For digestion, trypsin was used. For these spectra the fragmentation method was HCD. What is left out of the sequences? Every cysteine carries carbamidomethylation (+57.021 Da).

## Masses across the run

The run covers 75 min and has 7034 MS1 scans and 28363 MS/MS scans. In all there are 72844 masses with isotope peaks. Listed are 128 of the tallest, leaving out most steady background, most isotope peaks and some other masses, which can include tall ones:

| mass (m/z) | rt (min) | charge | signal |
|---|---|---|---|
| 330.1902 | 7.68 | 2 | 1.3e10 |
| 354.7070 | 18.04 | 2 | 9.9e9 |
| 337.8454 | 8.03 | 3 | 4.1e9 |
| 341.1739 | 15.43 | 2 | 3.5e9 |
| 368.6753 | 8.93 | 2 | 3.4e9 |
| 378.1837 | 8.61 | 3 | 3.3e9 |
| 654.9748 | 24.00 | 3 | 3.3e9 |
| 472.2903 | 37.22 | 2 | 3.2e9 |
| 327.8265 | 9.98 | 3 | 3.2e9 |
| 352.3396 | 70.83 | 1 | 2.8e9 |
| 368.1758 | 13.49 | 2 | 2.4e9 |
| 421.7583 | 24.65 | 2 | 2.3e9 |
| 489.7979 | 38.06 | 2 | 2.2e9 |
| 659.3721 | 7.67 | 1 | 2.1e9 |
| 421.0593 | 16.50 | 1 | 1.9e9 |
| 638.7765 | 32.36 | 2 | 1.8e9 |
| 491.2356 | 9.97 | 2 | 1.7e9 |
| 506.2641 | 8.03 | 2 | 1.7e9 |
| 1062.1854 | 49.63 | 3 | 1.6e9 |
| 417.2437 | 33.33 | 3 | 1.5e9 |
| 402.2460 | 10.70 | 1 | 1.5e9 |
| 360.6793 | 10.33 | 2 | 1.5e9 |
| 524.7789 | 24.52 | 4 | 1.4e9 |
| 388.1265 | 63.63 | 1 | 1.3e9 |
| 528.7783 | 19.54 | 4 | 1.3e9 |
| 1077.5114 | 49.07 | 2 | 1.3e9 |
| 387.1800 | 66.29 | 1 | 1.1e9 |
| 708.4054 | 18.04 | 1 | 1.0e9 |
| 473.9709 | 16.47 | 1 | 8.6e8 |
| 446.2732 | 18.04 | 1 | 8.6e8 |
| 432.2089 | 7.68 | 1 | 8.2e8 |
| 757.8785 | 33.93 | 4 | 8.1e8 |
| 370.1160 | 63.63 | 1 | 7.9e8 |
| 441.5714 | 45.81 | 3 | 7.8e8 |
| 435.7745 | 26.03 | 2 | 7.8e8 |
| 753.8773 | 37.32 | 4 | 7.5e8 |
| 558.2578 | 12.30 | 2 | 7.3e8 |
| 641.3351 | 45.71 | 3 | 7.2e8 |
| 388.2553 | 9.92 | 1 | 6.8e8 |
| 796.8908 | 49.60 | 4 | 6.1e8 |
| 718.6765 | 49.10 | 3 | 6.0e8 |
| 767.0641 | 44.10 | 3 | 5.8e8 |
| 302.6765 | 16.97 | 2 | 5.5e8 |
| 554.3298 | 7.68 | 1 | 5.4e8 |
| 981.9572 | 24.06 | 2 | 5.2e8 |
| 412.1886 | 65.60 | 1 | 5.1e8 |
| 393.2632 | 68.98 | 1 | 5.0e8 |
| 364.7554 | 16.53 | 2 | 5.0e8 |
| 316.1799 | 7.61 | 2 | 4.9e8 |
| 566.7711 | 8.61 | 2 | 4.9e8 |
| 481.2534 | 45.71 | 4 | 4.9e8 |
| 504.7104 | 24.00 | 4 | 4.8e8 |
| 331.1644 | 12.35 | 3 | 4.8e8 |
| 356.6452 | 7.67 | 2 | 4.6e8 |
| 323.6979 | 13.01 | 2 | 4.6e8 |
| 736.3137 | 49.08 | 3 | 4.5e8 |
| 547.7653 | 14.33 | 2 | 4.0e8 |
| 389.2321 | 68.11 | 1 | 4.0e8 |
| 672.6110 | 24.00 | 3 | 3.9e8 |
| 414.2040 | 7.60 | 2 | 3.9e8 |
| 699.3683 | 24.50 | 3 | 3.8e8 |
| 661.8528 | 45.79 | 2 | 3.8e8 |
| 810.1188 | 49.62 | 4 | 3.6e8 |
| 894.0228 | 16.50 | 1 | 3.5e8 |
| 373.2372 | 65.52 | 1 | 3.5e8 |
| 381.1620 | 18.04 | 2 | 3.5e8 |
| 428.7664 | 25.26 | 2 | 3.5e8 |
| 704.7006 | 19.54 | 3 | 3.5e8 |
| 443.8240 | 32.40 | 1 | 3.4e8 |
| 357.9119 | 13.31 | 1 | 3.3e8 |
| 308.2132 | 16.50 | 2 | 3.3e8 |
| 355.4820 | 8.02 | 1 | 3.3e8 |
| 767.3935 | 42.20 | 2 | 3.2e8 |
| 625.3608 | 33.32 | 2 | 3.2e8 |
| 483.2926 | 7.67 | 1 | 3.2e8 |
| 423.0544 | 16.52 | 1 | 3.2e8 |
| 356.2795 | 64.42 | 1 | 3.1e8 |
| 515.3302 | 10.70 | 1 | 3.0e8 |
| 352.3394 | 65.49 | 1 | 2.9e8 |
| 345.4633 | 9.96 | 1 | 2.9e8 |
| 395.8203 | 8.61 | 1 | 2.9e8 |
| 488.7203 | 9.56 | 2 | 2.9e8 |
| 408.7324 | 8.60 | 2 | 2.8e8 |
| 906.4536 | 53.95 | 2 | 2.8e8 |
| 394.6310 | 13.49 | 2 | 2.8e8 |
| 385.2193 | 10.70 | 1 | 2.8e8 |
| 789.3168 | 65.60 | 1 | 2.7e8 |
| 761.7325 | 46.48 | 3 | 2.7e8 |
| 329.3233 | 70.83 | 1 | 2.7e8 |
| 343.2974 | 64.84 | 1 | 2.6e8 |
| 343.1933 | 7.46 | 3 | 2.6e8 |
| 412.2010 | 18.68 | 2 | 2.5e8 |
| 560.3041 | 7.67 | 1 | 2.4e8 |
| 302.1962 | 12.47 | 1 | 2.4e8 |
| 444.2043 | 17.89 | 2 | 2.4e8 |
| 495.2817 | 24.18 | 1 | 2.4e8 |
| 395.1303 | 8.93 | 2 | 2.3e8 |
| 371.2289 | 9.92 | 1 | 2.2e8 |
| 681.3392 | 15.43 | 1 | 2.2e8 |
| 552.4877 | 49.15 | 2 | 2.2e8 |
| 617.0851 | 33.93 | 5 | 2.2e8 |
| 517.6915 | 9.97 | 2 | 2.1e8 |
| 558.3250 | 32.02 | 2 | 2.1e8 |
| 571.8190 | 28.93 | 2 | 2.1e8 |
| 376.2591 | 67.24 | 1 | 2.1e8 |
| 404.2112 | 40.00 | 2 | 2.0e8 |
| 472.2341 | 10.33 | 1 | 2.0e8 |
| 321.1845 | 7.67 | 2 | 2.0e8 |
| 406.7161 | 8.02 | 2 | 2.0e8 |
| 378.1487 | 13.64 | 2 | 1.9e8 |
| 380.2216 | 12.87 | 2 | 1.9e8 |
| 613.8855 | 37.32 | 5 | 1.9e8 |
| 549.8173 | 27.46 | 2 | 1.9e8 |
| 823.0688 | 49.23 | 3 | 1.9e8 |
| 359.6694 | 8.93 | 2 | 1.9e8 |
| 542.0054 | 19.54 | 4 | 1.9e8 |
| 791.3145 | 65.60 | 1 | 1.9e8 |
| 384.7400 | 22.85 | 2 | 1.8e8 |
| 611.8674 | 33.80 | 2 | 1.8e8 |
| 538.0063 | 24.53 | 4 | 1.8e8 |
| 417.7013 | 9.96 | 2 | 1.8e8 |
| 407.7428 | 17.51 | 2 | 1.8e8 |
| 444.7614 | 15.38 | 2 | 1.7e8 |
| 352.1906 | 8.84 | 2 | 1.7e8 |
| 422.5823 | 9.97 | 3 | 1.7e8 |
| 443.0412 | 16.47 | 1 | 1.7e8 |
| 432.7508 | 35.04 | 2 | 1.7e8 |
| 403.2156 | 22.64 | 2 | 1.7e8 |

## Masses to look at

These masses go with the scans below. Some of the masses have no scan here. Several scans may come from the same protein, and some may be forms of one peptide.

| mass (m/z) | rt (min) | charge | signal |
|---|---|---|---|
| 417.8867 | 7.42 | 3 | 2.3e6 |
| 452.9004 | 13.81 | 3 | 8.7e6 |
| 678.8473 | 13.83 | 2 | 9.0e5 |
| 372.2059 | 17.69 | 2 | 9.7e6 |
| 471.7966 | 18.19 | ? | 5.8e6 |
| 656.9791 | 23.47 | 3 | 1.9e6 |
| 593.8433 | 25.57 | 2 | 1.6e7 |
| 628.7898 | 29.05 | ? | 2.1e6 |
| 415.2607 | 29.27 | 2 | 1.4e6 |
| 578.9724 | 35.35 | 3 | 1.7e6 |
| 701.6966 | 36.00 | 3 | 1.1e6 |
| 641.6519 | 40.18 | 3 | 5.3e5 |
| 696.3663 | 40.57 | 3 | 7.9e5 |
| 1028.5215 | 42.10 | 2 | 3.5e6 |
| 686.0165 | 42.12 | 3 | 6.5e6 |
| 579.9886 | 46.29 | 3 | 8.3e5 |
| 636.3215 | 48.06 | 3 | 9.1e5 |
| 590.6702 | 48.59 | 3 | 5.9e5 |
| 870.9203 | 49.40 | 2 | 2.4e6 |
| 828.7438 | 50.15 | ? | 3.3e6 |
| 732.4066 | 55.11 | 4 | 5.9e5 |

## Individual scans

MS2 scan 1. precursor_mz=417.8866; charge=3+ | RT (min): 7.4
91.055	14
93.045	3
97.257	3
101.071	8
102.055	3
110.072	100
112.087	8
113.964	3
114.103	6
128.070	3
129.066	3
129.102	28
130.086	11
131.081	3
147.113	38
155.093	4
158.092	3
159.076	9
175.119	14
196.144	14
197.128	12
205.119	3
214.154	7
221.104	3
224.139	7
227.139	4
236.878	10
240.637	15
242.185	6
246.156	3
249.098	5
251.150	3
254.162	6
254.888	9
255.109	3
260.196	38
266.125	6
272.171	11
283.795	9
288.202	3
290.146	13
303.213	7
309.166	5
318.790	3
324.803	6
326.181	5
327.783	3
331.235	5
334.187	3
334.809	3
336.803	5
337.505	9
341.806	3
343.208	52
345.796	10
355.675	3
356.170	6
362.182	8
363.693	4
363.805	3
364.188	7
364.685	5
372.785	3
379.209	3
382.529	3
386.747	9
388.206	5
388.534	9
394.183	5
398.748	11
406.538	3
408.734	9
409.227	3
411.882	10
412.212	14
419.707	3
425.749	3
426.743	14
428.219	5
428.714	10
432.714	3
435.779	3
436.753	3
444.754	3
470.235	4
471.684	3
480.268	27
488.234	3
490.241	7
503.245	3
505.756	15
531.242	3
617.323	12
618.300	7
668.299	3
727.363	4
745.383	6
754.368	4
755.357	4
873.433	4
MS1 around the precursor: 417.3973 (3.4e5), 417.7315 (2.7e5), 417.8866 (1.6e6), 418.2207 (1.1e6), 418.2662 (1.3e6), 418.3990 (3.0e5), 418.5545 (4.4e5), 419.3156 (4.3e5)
Assignment: QLHQQHHPRA
Confidence in the match: near certain
Peaks accounted for:
a1+ 101.071
Imm-H 110.072
Imm-R-NH3 112.087
a2+ 214.154
b2-H2O+ 224.139
y4++ 240.637
y2+ 246.156
y5++ 309.166
y3-NH3+ 326.181
y8+++ 337.505
y3+ 343.208
b3-NH3+ 362.182
y6-NH3++ 364.685
b3+ 379.209
internal HQQ 394.183
precursor-H2O+++ 411.882
precursor-NH3+++ 412.212
y7-NH3++ 428.714
y4+ 480.268
b4-NH3+ 490.241
y8++ 505.756
internal HQQH 531.242
y5+ 617.323
b5-NH3+ 618.300
y6+ 745.383
b6-H2O+ 754.368
b6-NH3+ 755.357
y7+ 873.433

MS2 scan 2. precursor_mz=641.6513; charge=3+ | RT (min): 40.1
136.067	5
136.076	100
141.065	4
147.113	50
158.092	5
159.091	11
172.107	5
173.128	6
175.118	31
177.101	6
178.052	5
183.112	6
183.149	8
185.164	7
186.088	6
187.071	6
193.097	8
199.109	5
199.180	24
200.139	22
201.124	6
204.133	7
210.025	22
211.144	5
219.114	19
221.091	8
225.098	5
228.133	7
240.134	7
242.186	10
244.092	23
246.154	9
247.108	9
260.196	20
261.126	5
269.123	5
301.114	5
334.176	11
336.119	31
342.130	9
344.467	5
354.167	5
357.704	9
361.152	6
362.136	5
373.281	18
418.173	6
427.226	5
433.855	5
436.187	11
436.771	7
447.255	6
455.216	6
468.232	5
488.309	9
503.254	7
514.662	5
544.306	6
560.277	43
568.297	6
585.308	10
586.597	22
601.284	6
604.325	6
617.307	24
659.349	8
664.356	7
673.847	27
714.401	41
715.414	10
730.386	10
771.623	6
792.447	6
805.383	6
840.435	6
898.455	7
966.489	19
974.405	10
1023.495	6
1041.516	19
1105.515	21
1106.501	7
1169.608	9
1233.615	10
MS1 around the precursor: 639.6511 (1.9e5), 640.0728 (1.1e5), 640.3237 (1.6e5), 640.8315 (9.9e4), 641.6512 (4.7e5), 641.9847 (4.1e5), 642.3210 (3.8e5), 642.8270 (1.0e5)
Assignment: GADGYLLKDM(ox)EPEDLLK
Confidence in the match: near certain
Peaks accounted for:
Imm-Y 136.076
y1+ 147.113
y2-H2O+ 242.186
b3+ 244.092
y2+ 260.196
b4+ 301.114
internal GYL 334.176
internal DGY 336.119
internal PED 342.130
y6++ 357.704
y3+ 373.281
internal PEDL 455.216
y4+ 488.309
internal PEDLL 568.297
y10-CH4SO++ 585.308
y10++ 617.307
y11++ 673.847
y6+ 714.401
y12++ 730.386
y14++ 840.435
y9-CH4SO+ 1041.516
y9+ 1105.515
y10-CH4SO+ 1169.608
y10+ 1233.615

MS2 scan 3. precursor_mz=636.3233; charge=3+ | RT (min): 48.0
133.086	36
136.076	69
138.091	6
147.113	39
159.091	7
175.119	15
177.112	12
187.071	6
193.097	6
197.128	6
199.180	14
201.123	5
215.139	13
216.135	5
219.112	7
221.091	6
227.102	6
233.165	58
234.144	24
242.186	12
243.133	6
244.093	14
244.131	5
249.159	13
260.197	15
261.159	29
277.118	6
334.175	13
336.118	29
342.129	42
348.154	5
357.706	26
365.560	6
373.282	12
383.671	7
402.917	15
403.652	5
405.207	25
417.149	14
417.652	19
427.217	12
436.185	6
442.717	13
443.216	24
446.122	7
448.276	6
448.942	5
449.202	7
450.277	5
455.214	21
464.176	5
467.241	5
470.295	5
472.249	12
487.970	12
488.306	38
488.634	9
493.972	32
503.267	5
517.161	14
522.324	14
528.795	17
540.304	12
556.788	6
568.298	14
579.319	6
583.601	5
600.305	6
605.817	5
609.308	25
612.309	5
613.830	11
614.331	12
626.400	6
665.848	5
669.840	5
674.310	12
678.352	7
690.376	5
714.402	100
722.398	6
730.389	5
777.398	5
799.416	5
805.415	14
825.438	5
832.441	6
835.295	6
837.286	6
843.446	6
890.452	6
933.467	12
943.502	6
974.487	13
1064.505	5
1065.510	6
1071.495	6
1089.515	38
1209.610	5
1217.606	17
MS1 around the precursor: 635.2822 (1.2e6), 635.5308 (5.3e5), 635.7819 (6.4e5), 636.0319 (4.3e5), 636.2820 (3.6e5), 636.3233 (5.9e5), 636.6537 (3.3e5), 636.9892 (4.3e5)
Compared with scan 2, the neutral mass is about 15.98 Da lighter. Shared peaks include that scan's b3+, y1+, y2+, y3+, y4+, y6+ and y6++. Moved by the same mass, divided by the ion's charge: scan 2's y9+ to 1089.515, y10+ to 1217.606, y10++ to 609.308, y11++ to 665.848, y12++ to 722.398.
Assignment: GADGYLLKDMEPEDLLK
Confidence in the match: near certain
Peaks accounted for:
Imm-Y 136.076
y1+ 147.113
y2-H2O+ 242.186
b3+ 244.093
y2+ 260.197
internal GYL 334.175
internal DGY 336.118
internal PED 342.129
y6++ 357.706
y3+ 373.282
a5+ 436.185
internal DGYL 449.202
internal PEDL 455.214
b5+ 464.176
b9++ 467.241
y4-H2O+ 470.295
y4+ 488.306
internal PEDLL 568.298
y10-H2O++ 600.305
y10++ 609.308
y11++ 665.848
y6+ 714.402
y12++ 722.398
y7-H2O+ 825.438
y14++ 832.441
y7+ 843.446
b9+ 933.467
y8+ 974.487
b10+ 1064.505
b10+ 13C 1065.510
y9-H2O+ 1071.495
y9+ 1089.515
y10+ 1217.606

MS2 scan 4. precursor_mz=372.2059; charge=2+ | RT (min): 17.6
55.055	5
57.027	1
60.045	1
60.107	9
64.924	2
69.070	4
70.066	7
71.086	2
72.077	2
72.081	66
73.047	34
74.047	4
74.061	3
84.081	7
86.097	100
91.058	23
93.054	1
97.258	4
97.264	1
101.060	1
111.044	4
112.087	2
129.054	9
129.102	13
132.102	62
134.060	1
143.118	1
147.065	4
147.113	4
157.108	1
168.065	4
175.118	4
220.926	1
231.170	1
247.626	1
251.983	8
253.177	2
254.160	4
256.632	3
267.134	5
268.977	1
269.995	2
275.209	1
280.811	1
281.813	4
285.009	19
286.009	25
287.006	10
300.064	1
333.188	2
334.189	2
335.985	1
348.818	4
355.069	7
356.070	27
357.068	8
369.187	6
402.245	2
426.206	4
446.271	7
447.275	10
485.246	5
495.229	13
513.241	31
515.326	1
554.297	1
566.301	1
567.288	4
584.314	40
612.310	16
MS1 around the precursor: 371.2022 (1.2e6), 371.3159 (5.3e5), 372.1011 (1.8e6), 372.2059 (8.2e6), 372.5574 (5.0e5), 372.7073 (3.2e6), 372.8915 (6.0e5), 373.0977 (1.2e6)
Assignment: RPDGSVI
Confidence in the match: very likely
Peaks accounted for:
Imm-S 60.045
Imm-P 70.066
Imm-V 72.081
Imm-L/I 86.097
Imm-R-NH3 112.087
y1+ 132.102
y2+ 231.170
b2+ 254.160
b3+ 369.187
b4+ 426.206
a5+ 485.246
b5-H2O+ 495.229
b5+ 513.241
a6+ 584.314
b6+ 612.310

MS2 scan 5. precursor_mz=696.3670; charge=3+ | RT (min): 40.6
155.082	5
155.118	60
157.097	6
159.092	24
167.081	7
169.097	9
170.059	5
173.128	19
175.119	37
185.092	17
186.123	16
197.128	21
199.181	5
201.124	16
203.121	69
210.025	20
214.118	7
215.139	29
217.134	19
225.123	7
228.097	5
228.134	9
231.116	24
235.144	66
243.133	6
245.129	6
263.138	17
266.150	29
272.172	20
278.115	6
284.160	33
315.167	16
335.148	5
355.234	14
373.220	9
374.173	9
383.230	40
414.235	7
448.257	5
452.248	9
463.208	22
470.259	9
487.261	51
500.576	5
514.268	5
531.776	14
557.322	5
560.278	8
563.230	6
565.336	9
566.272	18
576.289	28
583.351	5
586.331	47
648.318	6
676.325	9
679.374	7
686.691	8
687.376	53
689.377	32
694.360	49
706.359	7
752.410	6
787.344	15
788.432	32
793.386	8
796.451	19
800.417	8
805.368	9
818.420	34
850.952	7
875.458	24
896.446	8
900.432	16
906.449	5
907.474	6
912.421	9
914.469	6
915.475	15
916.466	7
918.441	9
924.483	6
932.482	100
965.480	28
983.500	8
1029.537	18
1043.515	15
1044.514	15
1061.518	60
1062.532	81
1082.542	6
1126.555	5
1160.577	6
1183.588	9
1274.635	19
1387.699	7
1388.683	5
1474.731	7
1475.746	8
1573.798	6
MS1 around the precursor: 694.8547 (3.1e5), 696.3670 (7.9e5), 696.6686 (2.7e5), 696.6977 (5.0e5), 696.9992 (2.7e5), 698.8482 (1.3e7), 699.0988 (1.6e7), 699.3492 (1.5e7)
Assignment: VMPSVVSINVEGSTTVNTPR
Confidence in the match: near certain
Peaks accounted for:
y1+ 175.119
a2+ 203.121
b2+ 231.116
internal PSV-H2O 266.150
y2+ 272.172
internal PSV 284.160
internal SIN 315.167
y3+ 373.220
internal PSVV 383.230
internal VSIN 414.235
internal PSVVS 470.259
y4+ 487.261
b5+ 514.268
y5+ 586.331
y6+ 687.376
y13++ 694.360
y7+ 788.432
y8+ 875.458
y9-H2O+ 914.469
y9+ 932.482
y10-H2O+ 1043.515
y10-H2O+ 13C 1044.514
y10+ 1061.518
y11+ 1160.577
y12+ 1274.635
y13+ 1387.699
y14+ 1474.731
y14+ 13C 1475.746
y15+ 1573.798

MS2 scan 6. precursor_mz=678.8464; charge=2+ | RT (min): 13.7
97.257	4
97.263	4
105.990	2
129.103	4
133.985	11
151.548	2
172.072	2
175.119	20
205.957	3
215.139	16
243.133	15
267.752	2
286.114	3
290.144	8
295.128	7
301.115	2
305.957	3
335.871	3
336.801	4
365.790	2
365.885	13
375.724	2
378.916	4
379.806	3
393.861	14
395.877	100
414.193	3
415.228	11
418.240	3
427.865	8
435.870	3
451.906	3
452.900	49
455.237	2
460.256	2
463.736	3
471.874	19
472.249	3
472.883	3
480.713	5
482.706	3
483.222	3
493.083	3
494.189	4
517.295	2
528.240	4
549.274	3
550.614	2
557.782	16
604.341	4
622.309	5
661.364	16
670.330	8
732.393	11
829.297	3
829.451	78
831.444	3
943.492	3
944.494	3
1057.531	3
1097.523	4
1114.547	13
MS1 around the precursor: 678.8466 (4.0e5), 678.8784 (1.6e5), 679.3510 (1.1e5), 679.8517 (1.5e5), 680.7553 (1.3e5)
Assignment: LEGNNPAGSVKDR
Confidence in the match: near certain
Peaks accounted for:
internal GN 172.072
y1+ 175.119
a2+ 215.139
b2+ 243.133
internal GNN 286.114
y2+ 290.144
internal EGN 301.115
b4+ 414.193
y8++ 415.228
y3+ 418.240
y9-NH3++ 463.736
y9++ 472.249
b5+ 528.240
y11-NH3++ 549.274
y11++ 557.782
y5+ 604.341
y12++ 622.309
y6+ 661.364
precursor-NH3++ 670.330
y7+ 732.393
y8+ 829.451
y9+ 943.492
y9+ 13C 944.494
y10+ 1057.531
y11-NH3+ 1097.523
y11+ 1114.547

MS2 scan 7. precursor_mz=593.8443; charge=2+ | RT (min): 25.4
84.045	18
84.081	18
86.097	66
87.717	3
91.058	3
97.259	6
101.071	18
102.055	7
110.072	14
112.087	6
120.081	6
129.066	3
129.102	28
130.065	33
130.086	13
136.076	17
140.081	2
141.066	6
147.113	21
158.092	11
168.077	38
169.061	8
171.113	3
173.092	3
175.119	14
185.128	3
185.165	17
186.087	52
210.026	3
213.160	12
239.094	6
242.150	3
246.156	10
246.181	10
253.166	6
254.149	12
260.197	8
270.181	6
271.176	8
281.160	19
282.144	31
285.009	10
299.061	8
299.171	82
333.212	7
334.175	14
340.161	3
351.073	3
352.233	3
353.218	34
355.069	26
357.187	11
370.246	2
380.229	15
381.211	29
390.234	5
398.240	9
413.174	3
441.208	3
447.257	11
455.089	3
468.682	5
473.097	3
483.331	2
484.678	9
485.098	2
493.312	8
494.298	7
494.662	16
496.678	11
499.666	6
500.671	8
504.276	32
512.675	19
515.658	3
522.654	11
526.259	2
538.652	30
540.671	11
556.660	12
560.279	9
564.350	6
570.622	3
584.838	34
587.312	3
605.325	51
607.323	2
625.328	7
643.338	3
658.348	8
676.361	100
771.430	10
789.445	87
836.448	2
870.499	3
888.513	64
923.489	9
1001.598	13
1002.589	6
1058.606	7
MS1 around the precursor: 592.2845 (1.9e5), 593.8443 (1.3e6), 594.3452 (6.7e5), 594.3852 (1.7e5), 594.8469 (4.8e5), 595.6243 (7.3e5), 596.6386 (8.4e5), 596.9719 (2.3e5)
Assignment: QGIVLATGGGSVK
Confidence in the match: near certain
Peaks accounted for:
Imm-Q-NH3 84.045
Imm-K-NH3 84.081
Imm-L/I 86.097
a1+ 101.071
y1-H2O+ 129.102
y1-NH3+ 130.086
y1+ 147.113
a2+ 158.092
b2-H2O+ 168.077
b2-NH3+ 169.061
internal GI 171.113
internal AT 173.092
internal LA 185.128
internal IV-CO 185.165
b2+ 186.087
internal IV 213.160
y2+ 246.181
internal GIV 270.181
a3+ 271.176
b3-H2O+ 281.160
b3-NH3+ 282.144
b3+ 299.171
y3+ 333.212
a4+ 370.246
b4-H2O+ 380.229
b4-NH3+ 381.211
y4+ 390.234
b4+ 398.240
y5+ 447.257
b5-H2O+ 493.312
b5-NH3+ 494.298
y6+ 504.276
b6-H2O+ 564.350
precursor-H2O++ 584.838
y7-H2O+ 587.312
y7+ 605.325
y8-H2O+ 658.348
y8+ 676.361
y9-H2O+ 771.430
y9+ 789.445
y10-H2O+ 870.499
y10+ 888.513
b11-H2O+ 923.489
y11+ 1001.598

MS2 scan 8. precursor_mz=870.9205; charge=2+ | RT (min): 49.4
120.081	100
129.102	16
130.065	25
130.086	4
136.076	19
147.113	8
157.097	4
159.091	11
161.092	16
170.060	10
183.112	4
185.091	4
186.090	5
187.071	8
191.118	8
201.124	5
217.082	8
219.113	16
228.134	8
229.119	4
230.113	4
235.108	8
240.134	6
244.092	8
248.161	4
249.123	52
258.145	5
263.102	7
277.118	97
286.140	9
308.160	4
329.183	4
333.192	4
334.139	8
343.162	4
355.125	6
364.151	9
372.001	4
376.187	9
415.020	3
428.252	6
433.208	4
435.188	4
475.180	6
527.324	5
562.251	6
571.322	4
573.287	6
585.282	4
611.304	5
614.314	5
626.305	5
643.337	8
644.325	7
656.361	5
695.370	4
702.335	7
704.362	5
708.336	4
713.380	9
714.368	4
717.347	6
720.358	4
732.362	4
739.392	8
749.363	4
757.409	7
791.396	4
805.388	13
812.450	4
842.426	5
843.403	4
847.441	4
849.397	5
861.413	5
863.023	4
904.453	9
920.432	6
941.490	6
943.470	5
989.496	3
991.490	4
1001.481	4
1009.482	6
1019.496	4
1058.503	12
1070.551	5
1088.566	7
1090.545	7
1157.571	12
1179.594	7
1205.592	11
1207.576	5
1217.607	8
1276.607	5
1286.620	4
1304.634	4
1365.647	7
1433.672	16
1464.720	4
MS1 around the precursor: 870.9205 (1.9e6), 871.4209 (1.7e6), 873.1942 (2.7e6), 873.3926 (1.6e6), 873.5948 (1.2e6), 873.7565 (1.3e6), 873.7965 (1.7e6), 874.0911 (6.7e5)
Assignment: FEVGEGIEKVETDFAA
Confidence in the match: near certain
Peaks accounted for:
Imm-F 120.081
internal VG-CO 129.102
internal VG 157.097
y2+ 161.092
internal GE 187.071
internal FA-CO 191.118
internal EV-CO 201.124
internal TD 217.082
internal FA 219.113
internal EV 229.119
internal DF-CO 235.108
internal EK-H2O 240.134
internal GEG 244.092
a2+ 249.123
internal EK 258.145
internal DF 263.102
b2+ 277.118
internal EVG 286.140
y3+ 308.160
internal DFA 334.139
internal VGEG 343.162
internal TDF 364.151
b3+ 376.187
internal GIEK 428.252
b4+ 433.208
internal TDFA 435.188
b5+ 562.251
a7+ 704.362
b13-H2O++ 708.336
b13++ 717.347
b7+ 732.362
b9+ 989.496
y9+ 1009.482
b10-H2O+ 1070.551
b10+ 1088.566
y11+ 1179.594
b11+ 1217.607
y13+ 1365.647
b13+ 1433.672
y14+ 1464.720

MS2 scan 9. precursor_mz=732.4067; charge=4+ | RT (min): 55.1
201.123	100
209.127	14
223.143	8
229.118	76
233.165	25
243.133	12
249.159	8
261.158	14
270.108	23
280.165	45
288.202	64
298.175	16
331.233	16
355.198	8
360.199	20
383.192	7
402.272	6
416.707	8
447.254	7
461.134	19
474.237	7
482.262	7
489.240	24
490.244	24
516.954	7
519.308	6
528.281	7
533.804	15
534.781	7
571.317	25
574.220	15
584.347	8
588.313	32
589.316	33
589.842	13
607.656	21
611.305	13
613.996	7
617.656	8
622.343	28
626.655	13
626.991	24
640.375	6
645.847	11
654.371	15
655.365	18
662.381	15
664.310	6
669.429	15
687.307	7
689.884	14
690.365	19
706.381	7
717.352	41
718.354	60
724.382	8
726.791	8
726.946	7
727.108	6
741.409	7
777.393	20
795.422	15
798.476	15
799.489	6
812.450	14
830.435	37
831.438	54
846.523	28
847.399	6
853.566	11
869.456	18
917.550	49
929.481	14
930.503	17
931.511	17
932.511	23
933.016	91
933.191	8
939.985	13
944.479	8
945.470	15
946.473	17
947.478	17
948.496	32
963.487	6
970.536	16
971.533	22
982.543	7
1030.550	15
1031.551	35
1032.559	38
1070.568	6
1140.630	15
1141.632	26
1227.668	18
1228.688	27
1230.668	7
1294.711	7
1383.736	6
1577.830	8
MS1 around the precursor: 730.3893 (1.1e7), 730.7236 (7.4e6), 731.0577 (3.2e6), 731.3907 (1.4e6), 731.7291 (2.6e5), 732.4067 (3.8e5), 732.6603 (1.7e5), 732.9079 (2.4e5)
Assignment: RGEIKPGDVLIEATSGNTGIALAM(ox)IAALK via the M+1 peak
Confidence in the match: very likely
Peaks accounted for:
y3+ 331.233
y4+ 402.272
b5+ 584.347
b11++ 589.842
b12-NH3++ 645.847
b12++ 654.371
y6+ 662.381
y7-CH4SO+ 669.429
b13++ 689.884
b16++ 812.450
y8+ 846.523
b17++ 869.456
y9+ 917.550
b19-NH3++ 939.985
b19++ 948.496
b21-H2O++ 1031.551

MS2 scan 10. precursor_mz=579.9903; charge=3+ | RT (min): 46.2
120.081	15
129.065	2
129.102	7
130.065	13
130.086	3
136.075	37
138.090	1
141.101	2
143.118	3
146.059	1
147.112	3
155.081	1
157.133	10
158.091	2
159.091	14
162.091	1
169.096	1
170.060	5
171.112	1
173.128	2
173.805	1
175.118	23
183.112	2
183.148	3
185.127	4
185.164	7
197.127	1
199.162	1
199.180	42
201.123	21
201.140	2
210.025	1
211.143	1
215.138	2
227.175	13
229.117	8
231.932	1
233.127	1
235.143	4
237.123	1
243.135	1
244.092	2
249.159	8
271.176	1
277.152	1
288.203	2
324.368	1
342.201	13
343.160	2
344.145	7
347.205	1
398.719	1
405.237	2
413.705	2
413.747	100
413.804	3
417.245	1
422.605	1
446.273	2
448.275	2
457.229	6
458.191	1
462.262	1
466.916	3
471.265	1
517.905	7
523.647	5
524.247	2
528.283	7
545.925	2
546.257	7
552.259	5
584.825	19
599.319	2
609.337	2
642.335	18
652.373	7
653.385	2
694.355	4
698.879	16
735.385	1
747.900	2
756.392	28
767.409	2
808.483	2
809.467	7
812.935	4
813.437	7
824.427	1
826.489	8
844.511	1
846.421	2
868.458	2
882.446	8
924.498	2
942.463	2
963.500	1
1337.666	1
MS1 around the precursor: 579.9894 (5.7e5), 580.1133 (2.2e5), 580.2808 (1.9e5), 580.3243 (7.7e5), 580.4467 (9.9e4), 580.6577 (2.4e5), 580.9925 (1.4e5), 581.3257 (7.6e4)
Assignment: LLDIDLNDPLAVRDR
Confidence in the match: near certain
Peaks accounted for:
internal AV-CO 143.118
internal LA-CO 157.133
y1-NH3+ 158.091
internal AV 171.112
y1+ 175.118
internal PL-CO 183.148
internal LA 185.127
a2+ 199.180
internal LD-CO 201.123
internal PL 211.143
b2+ 227.175
internal LD 229.117
b3+ 342.201
internal DLN 343.160
internal DID 344.145
y7-NH3++ 405.237
y7++ 413.747
internal LDID 457.229
y8++ 471.265
y9++ 528.283
y10++ 584.825
y5-NH3+ 599.319
y11++ 642.335
internal PLAVRD 652.373
y12++ 698.879
y13++ 756.392
y7-H2O+ 808.483
y7-NH3+ 809.467
y14++ 812.935
y14++ 13C 813.437
y7+ 826.489

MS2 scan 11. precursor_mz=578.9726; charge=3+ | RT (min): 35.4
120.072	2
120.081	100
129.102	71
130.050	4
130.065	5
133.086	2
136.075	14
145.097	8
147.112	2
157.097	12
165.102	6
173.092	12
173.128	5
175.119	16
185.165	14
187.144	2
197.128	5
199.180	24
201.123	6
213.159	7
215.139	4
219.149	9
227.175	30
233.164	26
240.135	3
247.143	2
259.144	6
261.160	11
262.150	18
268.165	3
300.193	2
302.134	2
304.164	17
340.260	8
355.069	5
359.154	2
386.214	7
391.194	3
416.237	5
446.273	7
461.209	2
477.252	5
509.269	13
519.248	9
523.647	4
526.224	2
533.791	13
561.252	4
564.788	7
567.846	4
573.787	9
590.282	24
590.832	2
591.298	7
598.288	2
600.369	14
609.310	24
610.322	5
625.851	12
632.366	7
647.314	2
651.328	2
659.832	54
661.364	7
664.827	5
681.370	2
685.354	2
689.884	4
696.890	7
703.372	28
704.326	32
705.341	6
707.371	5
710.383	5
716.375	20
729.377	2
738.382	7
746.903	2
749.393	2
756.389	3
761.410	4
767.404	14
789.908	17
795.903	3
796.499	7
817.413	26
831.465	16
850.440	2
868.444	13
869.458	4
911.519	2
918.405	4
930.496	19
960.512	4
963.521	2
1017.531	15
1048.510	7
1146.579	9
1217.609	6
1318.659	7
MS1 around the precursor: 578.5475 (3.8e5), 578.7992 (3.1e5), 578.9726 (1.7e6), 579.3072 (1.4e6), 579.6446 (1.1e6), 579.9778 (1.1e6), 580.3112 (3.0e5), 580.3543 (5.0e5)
Assignment: GVFLTAEGEKLAQESR
Confidence in the match: near certain
Peaks accounted for:
Imm-F 120.081
a2+ 129.102
internal TA-CO 145.097
b2+ 157.097
internal TA 173.092
y1+ 175.119
internal LT-CO 187.144
internal LT-H2O 197.128
internal LT 215.139
internal VF-CO 219.149
internal FL-CO 233.164
internal VF 247.143
internal FL 261.160
y2+ 262.150
internal TAE 302.134
b3+ 304.164
internal TAEG 359.154
y3+ 391.194
y7++ 416.237
y9++ 509.269
y4+ 519.248
y10-H2O++ 564.788
y10++ 573.787
y5+ 590.282
y11++ 609.310
y12++ 659.832
y6-H2O+ 685.354
y6+ 703.372
y13-H2O++ 707.371
y13++ 716.375
y14++ 789.908
y7+ 831.465
y8+ 960.512
y9+ 1017.531
y10+ 1146.579
y11+ 1217.609
y12+ 1318.659

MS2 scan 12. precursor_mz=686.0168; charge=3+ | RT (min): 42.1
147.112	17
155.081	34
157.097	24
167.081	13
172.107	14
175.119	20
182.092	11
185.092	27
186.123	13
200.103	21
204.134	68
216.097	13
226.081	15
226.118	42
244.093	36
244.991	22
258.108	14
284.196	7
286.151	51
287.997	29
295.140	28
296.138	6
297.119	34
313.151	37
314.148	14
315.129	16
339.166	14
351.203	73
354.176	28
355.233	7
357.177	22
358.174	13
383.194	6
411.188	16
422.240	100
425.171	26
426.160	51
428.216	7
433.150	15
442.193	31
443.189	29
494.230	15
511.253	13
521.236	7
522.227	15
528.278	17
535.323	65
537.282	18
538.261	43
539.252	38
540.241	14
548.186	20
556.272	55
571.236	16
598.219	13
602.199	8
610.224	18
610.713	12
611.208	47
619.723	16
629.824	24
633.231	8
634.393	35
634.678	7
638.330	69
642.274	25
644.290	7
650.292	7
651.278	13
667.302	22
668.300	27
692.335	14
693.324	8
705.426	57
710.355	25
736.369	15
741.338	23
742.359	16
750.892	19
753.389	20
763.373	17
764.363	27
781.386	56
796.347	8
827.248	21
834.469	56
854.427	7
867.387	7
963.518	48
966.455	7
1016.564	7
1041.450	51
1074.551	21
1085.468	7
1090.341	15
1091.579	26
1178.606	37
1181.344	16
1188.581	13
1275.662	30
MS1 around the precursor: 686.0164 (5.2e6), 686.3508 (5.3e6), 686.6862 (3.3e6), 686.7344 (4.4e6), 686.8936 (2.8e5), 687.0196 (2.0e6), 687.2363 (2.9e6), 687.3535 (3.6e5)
Assignment: QANELPGAPSQEEAVIAFGK
Confidence in the match: near certain
Peaks accounted for:
y1+ 147.112
internal PG 155.081
internal PS-CO 157.097
internal PS-H2O 167.081
a2+ 172.107
b2-H2O+ 182.092
internal PS 185.092
y2-H2O+ 186.123
b2+ 200.103
y2+ 204.134
internal SQ 216.097
internal NE-H2O 226.081
internal PGA 226.118
internal NE 244.093
internal QE 258.108
internal AVI 284.196
a3+ 286.151
internal PSQ-H2O 295.140
b3-H2O+ 296.138
b3-NH3+ 297.119
internal PSQ 313.151
b3+ 314.148
internal ANE 315.129
internal NEL-H2O 339.166
y3+ 351.203
internal AVIA 355.233
internal NEL 357.177
y4+ 422.240
b4-H2O+ 425.171
b4-NH3+ 426.160
internal ANEL 428.216
internal PSQE 442.193
b4+ 443.189
a5+ 528.278
y5+ 535.323
y10-H2O++ 537.282
b5-H2O+ 538.261
b5-NH3+ 539.252
b5+ 556.272
internal PSQEE 571.236
y12-NH3++ 629.824
y6+ 634.393
y12++ 638.330
internal PSQEEA 642.274
b7-H2O+ 692.335
b7-NH3+ 693.324
y7+ 705.426
b7+ 710.355
y15++ 750.892
a8+ 753.389
b8-H2O+ 763.373
b8-NH3+ 764.363
b8+ 781.386
y8+ 834.469
y9+ 963.518
y10-NH3+ 1074.551
y10+ 1091.579
y11+ 1178.606
y12+ 1275.662

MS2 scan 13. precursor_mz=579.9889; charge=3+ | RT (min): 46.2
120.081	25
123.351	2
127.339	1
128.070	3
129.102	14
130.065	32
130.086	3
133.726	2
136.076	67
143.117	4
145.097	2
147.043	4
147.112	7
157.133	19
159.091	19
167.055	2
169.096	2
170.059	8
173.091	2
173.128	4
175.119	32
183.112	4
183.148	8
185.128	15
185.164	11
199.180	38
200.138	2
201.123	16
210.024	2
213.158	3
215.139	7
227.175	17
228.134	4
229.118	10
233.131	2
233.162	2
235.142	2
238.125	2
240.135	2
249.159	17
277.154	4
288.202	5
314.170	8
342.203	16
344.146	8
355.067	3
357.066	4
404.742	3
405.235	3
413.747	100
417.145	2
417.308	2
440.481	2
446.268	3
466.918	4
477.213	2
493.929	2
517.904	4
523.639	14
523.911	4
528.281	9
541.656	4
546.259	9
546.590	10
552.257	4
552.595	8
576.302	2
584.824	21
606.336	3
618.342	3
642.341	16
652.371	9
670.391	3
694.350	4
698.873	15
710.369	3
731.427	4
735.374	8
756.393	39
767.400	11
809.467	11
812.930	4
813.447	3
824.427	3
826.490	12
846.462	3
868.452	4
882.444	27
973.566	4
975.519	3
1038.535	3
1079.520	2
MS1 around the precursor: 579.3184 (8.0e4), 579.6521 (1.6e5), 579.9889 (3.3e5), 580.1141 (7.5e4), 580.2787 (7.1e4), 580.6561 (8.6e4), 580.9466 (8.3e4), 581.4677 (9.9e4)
Same precursor as scan 10 and at about the same time. The peaks in common include that scan's y7+, y7++, y9++, y10++, y11++, y12++, y13++ and y14++.
Assignment: LLDIDLNDPLAVRDR
Confidence in the match: near certain
Peaks accounted for:
y1+ 175.119
a2+ 199.180
b2+ 227.175
b3+ 342.203
internal DID 344.146
y7-H2O++ 404.742
y7-NH3++ 405.235
y7++ 413.747
y9++ 528.281
y10++ 584.824
y11++ 642.341
internal PLAVRD 652.371
y12++ 698.873
y13++ 756.393
y7-NH3+ 809.467
y14++ 812.930
y7+ 826.490
y9-NH3+ 1038.535

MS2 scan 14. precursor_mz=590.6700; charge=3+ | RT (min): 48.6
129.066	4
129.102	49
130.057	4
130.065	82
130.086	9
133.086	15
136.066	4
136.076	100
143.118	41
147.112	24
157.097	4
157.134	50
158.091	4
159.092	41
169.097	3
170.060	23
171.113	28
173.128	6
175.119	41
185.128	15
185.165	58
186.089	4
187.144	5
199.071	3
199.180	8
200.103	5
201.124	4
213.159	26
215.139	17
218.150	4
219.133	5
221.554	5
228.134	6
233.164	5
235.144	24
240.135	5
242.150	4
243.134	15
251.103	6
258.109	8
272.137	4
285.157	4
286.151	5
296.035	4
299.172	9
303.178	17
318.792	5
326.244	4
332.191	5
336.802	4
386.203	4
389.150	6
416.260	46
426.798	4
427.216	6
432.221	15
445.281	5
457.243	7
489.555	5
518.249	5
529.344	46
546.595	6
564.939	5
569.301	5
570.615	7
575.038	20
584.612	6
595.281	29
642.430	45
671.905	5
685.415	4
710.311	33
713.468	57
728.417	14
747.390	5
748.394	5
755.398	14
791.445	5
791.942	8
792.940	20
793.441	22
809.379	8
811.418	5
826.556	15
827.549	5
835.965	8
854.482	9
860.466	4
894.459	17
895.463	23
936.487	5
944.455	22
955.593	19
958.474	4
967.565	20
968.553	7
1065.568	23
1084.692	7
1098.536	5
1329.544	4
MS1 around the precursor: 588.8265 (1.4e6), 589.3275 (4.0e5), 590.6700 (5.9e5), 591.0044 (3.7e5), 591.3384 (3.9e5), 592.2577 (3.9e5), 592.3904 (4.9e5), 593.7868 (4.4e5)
Assignment: VAQEMQKEIAIILQR
Confidence in the match: near certain
Peaks accounted for:
a2+ 143.118
y1-NH3+ 158.091
b2+ 171.113
y1+ 175.119
y2-NH3+ 286.151
b3+ 299.172
y2+ 303.178
internal QKE 386.203
internal QEM 389.150
y3+ 416.260
y4+ 529.344
y5+ 642.430
y11++ 671.905
y6+ 713.468
y13-H2O++ 791.445
y13-NH3++ 791.942
y7+ 826.556
y14++ 835.965
b8+ 944.455
y8+ 955.593

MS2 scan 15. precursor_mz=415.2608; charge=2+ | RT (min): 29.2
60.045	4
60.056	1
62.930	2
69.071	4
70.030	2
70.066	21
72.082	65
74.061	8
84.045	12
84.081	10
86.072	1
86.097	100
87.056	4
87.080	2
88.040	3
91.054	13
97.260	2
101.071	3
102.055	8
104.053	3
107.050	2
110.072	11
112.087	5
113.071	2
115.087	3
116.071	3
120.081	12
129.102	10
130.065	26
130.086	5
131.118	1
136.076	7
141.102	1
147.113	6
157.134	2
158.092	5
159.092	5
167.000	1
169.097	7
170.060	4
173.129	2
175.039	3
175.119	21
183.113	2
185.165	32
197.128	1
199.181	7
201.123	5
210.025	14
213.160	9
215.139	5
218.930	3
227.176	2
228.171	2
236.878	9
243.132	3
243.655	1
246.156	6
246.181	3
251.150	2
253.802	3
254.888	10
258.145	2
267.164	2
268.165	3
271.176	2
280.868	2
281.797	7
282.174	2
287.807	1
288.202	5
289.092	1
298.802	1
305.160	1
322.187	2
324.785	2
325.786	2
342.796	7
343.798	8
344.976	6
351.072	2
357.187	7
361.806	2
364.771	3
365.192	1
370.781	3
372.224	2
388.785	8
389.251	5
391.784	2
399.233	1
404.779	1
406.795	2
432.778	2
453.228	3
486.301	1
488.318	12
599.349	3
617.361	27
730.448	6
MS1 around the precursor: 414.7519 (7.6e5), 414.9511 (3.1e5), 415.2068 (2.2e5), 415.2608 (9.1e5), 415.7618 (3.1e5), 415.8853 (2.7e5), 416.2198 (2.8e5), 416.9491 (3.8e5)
Assignment: VLEVTLR
Confidence in the match: near certain
Peaks accounted for:
Imm-V 72.082
Imm-T 74.061
Imm-E-H2O 84.045
Imm-L/I 86.097
Imm-E 102.055
Imm-R-NH3 112.087
y1-NH3+ 158.092
internal VT-CO 173.129
y1+ 175.119
internal VT-H2O 183.113
a2+ 185.165
internal TL-H2O 197.128
internal VT 201.123
b2+ 213.160
internal TL 215.139
internal LE 243.132
y2-NH3+ 271.176
y2+ 288.202
y3-NH3+ 372.224
y3+ 389.251
y4+ 488.318
y5-H2O+ 599.349
y5+ 617.361
y6+ 730.448

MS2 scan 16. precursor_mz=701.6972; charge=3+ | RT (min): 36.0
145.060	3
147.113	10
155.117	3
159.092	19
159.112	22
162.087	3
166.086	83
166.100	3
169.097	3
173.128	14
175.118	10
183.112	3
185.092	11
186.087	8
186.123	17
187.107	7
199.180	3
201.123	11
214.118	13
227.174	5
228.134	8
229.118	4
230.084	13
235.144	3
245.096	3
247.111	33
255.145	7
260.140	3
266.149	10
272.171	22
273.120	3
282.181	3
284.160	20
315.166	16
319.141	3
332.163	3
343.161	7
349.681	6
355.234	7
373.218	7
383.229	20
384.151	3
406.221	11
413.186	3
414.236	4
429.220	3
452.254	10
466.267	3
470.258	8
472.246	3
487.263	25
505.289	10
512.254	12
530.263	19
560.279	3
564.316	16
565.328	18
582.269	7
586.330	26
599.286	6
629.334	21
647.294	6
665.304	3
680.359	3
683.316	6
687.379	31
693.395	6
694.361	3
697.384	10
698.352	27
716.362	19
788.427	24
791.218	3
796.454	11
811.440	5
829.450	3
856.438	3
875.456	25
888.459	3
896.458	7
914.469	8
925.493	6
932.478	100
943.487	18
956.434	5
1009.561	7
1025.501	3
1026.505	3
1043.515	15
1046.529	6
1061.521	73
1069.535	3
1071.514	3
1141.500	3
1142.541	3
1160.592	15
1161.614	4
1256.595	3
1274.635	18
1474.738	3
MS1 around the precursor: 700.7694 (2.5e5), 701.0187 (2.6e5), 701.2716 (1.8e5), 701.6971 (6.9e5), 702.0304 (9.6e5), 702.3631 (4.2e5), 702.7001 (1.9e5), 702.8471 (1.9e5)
Against scan 5, this peptide measures about 15.99 Da heavier. The peaks in common include scan 5's y7+, y8+, y9+, y10+, y11+, y12+, y13++ and y14+. Moved by the same mass: that scan's b2+ to 247.111, b5+ to 530.263.
Assignment: VM(ox)PSVVSINVEGSTTVNTPR
Confidence in the match: near certain
Peaks accounted for:
internal GS 145.060
internal SV-CO 159.112
internal SV-H2O 169.097
internal SI-CO 173.128
y1+ 175.118
b2-CH4SO+ 183.112
internal PS 185.092
internal NV-CO 186.123
internal SV 187.107
internal SI 201.123
internal NV 214.118
internal IN 228.134
internal VE 229.118
internal M(ox)P 245.096
b2+ 247.111
y2-NH3+ 255.145
internal PSV-H2O 266.149
y2+ 272.171
internal PSV 284.160
internal SIN 315.166
internal NVE 343.161
y3+ 373.218
internal PSVV 383.229
b4-H2O+ 413.186
internal VSIN 414.236
y8-H2O++ 429.220
b5-CH4SO+ 466.267
internal PSVVS 470.258
y4+ 487.263
b5-H2O+ 512.254
b5+ 530.263
y5+ 586.330
b6+ 629.334
precursor-CH4SO+++ 680.359
y6+ 687.379
y13++ 694.361
b7-H2O+ 698.352
b7+ 716.362
y7+ 788.427
b8-H2O+ 811.440
b8+ 829.450
y8+ 875.456
y9-H2O+ 914.469
y9+ 932.478
b9+ 943.487
y10-H2O+ 1043.515
y10+ 1061.521
y11+ 1160.592
y12+ 1274.635
y14+ 1474.738

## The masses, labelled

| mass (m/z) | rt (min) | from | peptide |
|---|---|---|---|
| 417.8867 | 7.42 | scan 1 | QLHQQHHPRA |
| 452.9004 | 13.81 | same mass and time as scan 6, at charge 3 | LEGNNPAGSVKDR |
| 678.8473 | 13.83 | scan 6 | LEGNNPAGSVKDR |
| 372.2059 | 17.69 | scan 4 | RPDGSVI |
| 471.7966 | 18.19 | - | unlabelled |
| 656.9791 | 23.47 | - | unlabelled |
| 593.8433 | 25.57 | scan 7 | QGIVLATGGGSVK |
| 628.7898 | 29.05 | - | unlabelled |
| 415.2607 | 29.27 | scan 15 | VLEVTLR |
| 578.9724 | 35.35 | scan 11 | GVFLTAEGEKLAQESR |
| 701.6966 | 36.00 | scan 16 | VM(ox)PSVVSINVEGSTTVNTPR |
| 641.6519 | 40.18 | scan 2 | GADGYLLKDM(ox)EPEDLLK |
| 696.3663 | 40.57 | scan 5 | VMPSVVSINVEGSTTVNTPR |
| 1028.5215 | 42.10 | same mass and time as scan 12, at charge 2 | QANELPGAPSQEEAVIAFGK |
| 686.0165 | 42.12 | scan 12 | QANELPGAPSQEEAVIAFGK |
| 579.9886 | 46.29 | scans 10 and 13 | LLDIDLNDPLAVRDR |
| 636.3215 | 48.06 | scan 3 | GADGYLLKDMEPEDLLK |
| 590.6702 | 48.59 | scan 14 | VAQEMQKEIAIILQR |
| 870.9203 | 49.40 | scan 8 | FEVGEGIEKVETDFAA |
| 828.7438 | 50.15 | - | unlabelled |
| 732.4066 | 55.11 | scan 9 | RGEIKPGDVLIEATSGNTGIALAM(ox)IAALK via the M+1 peak |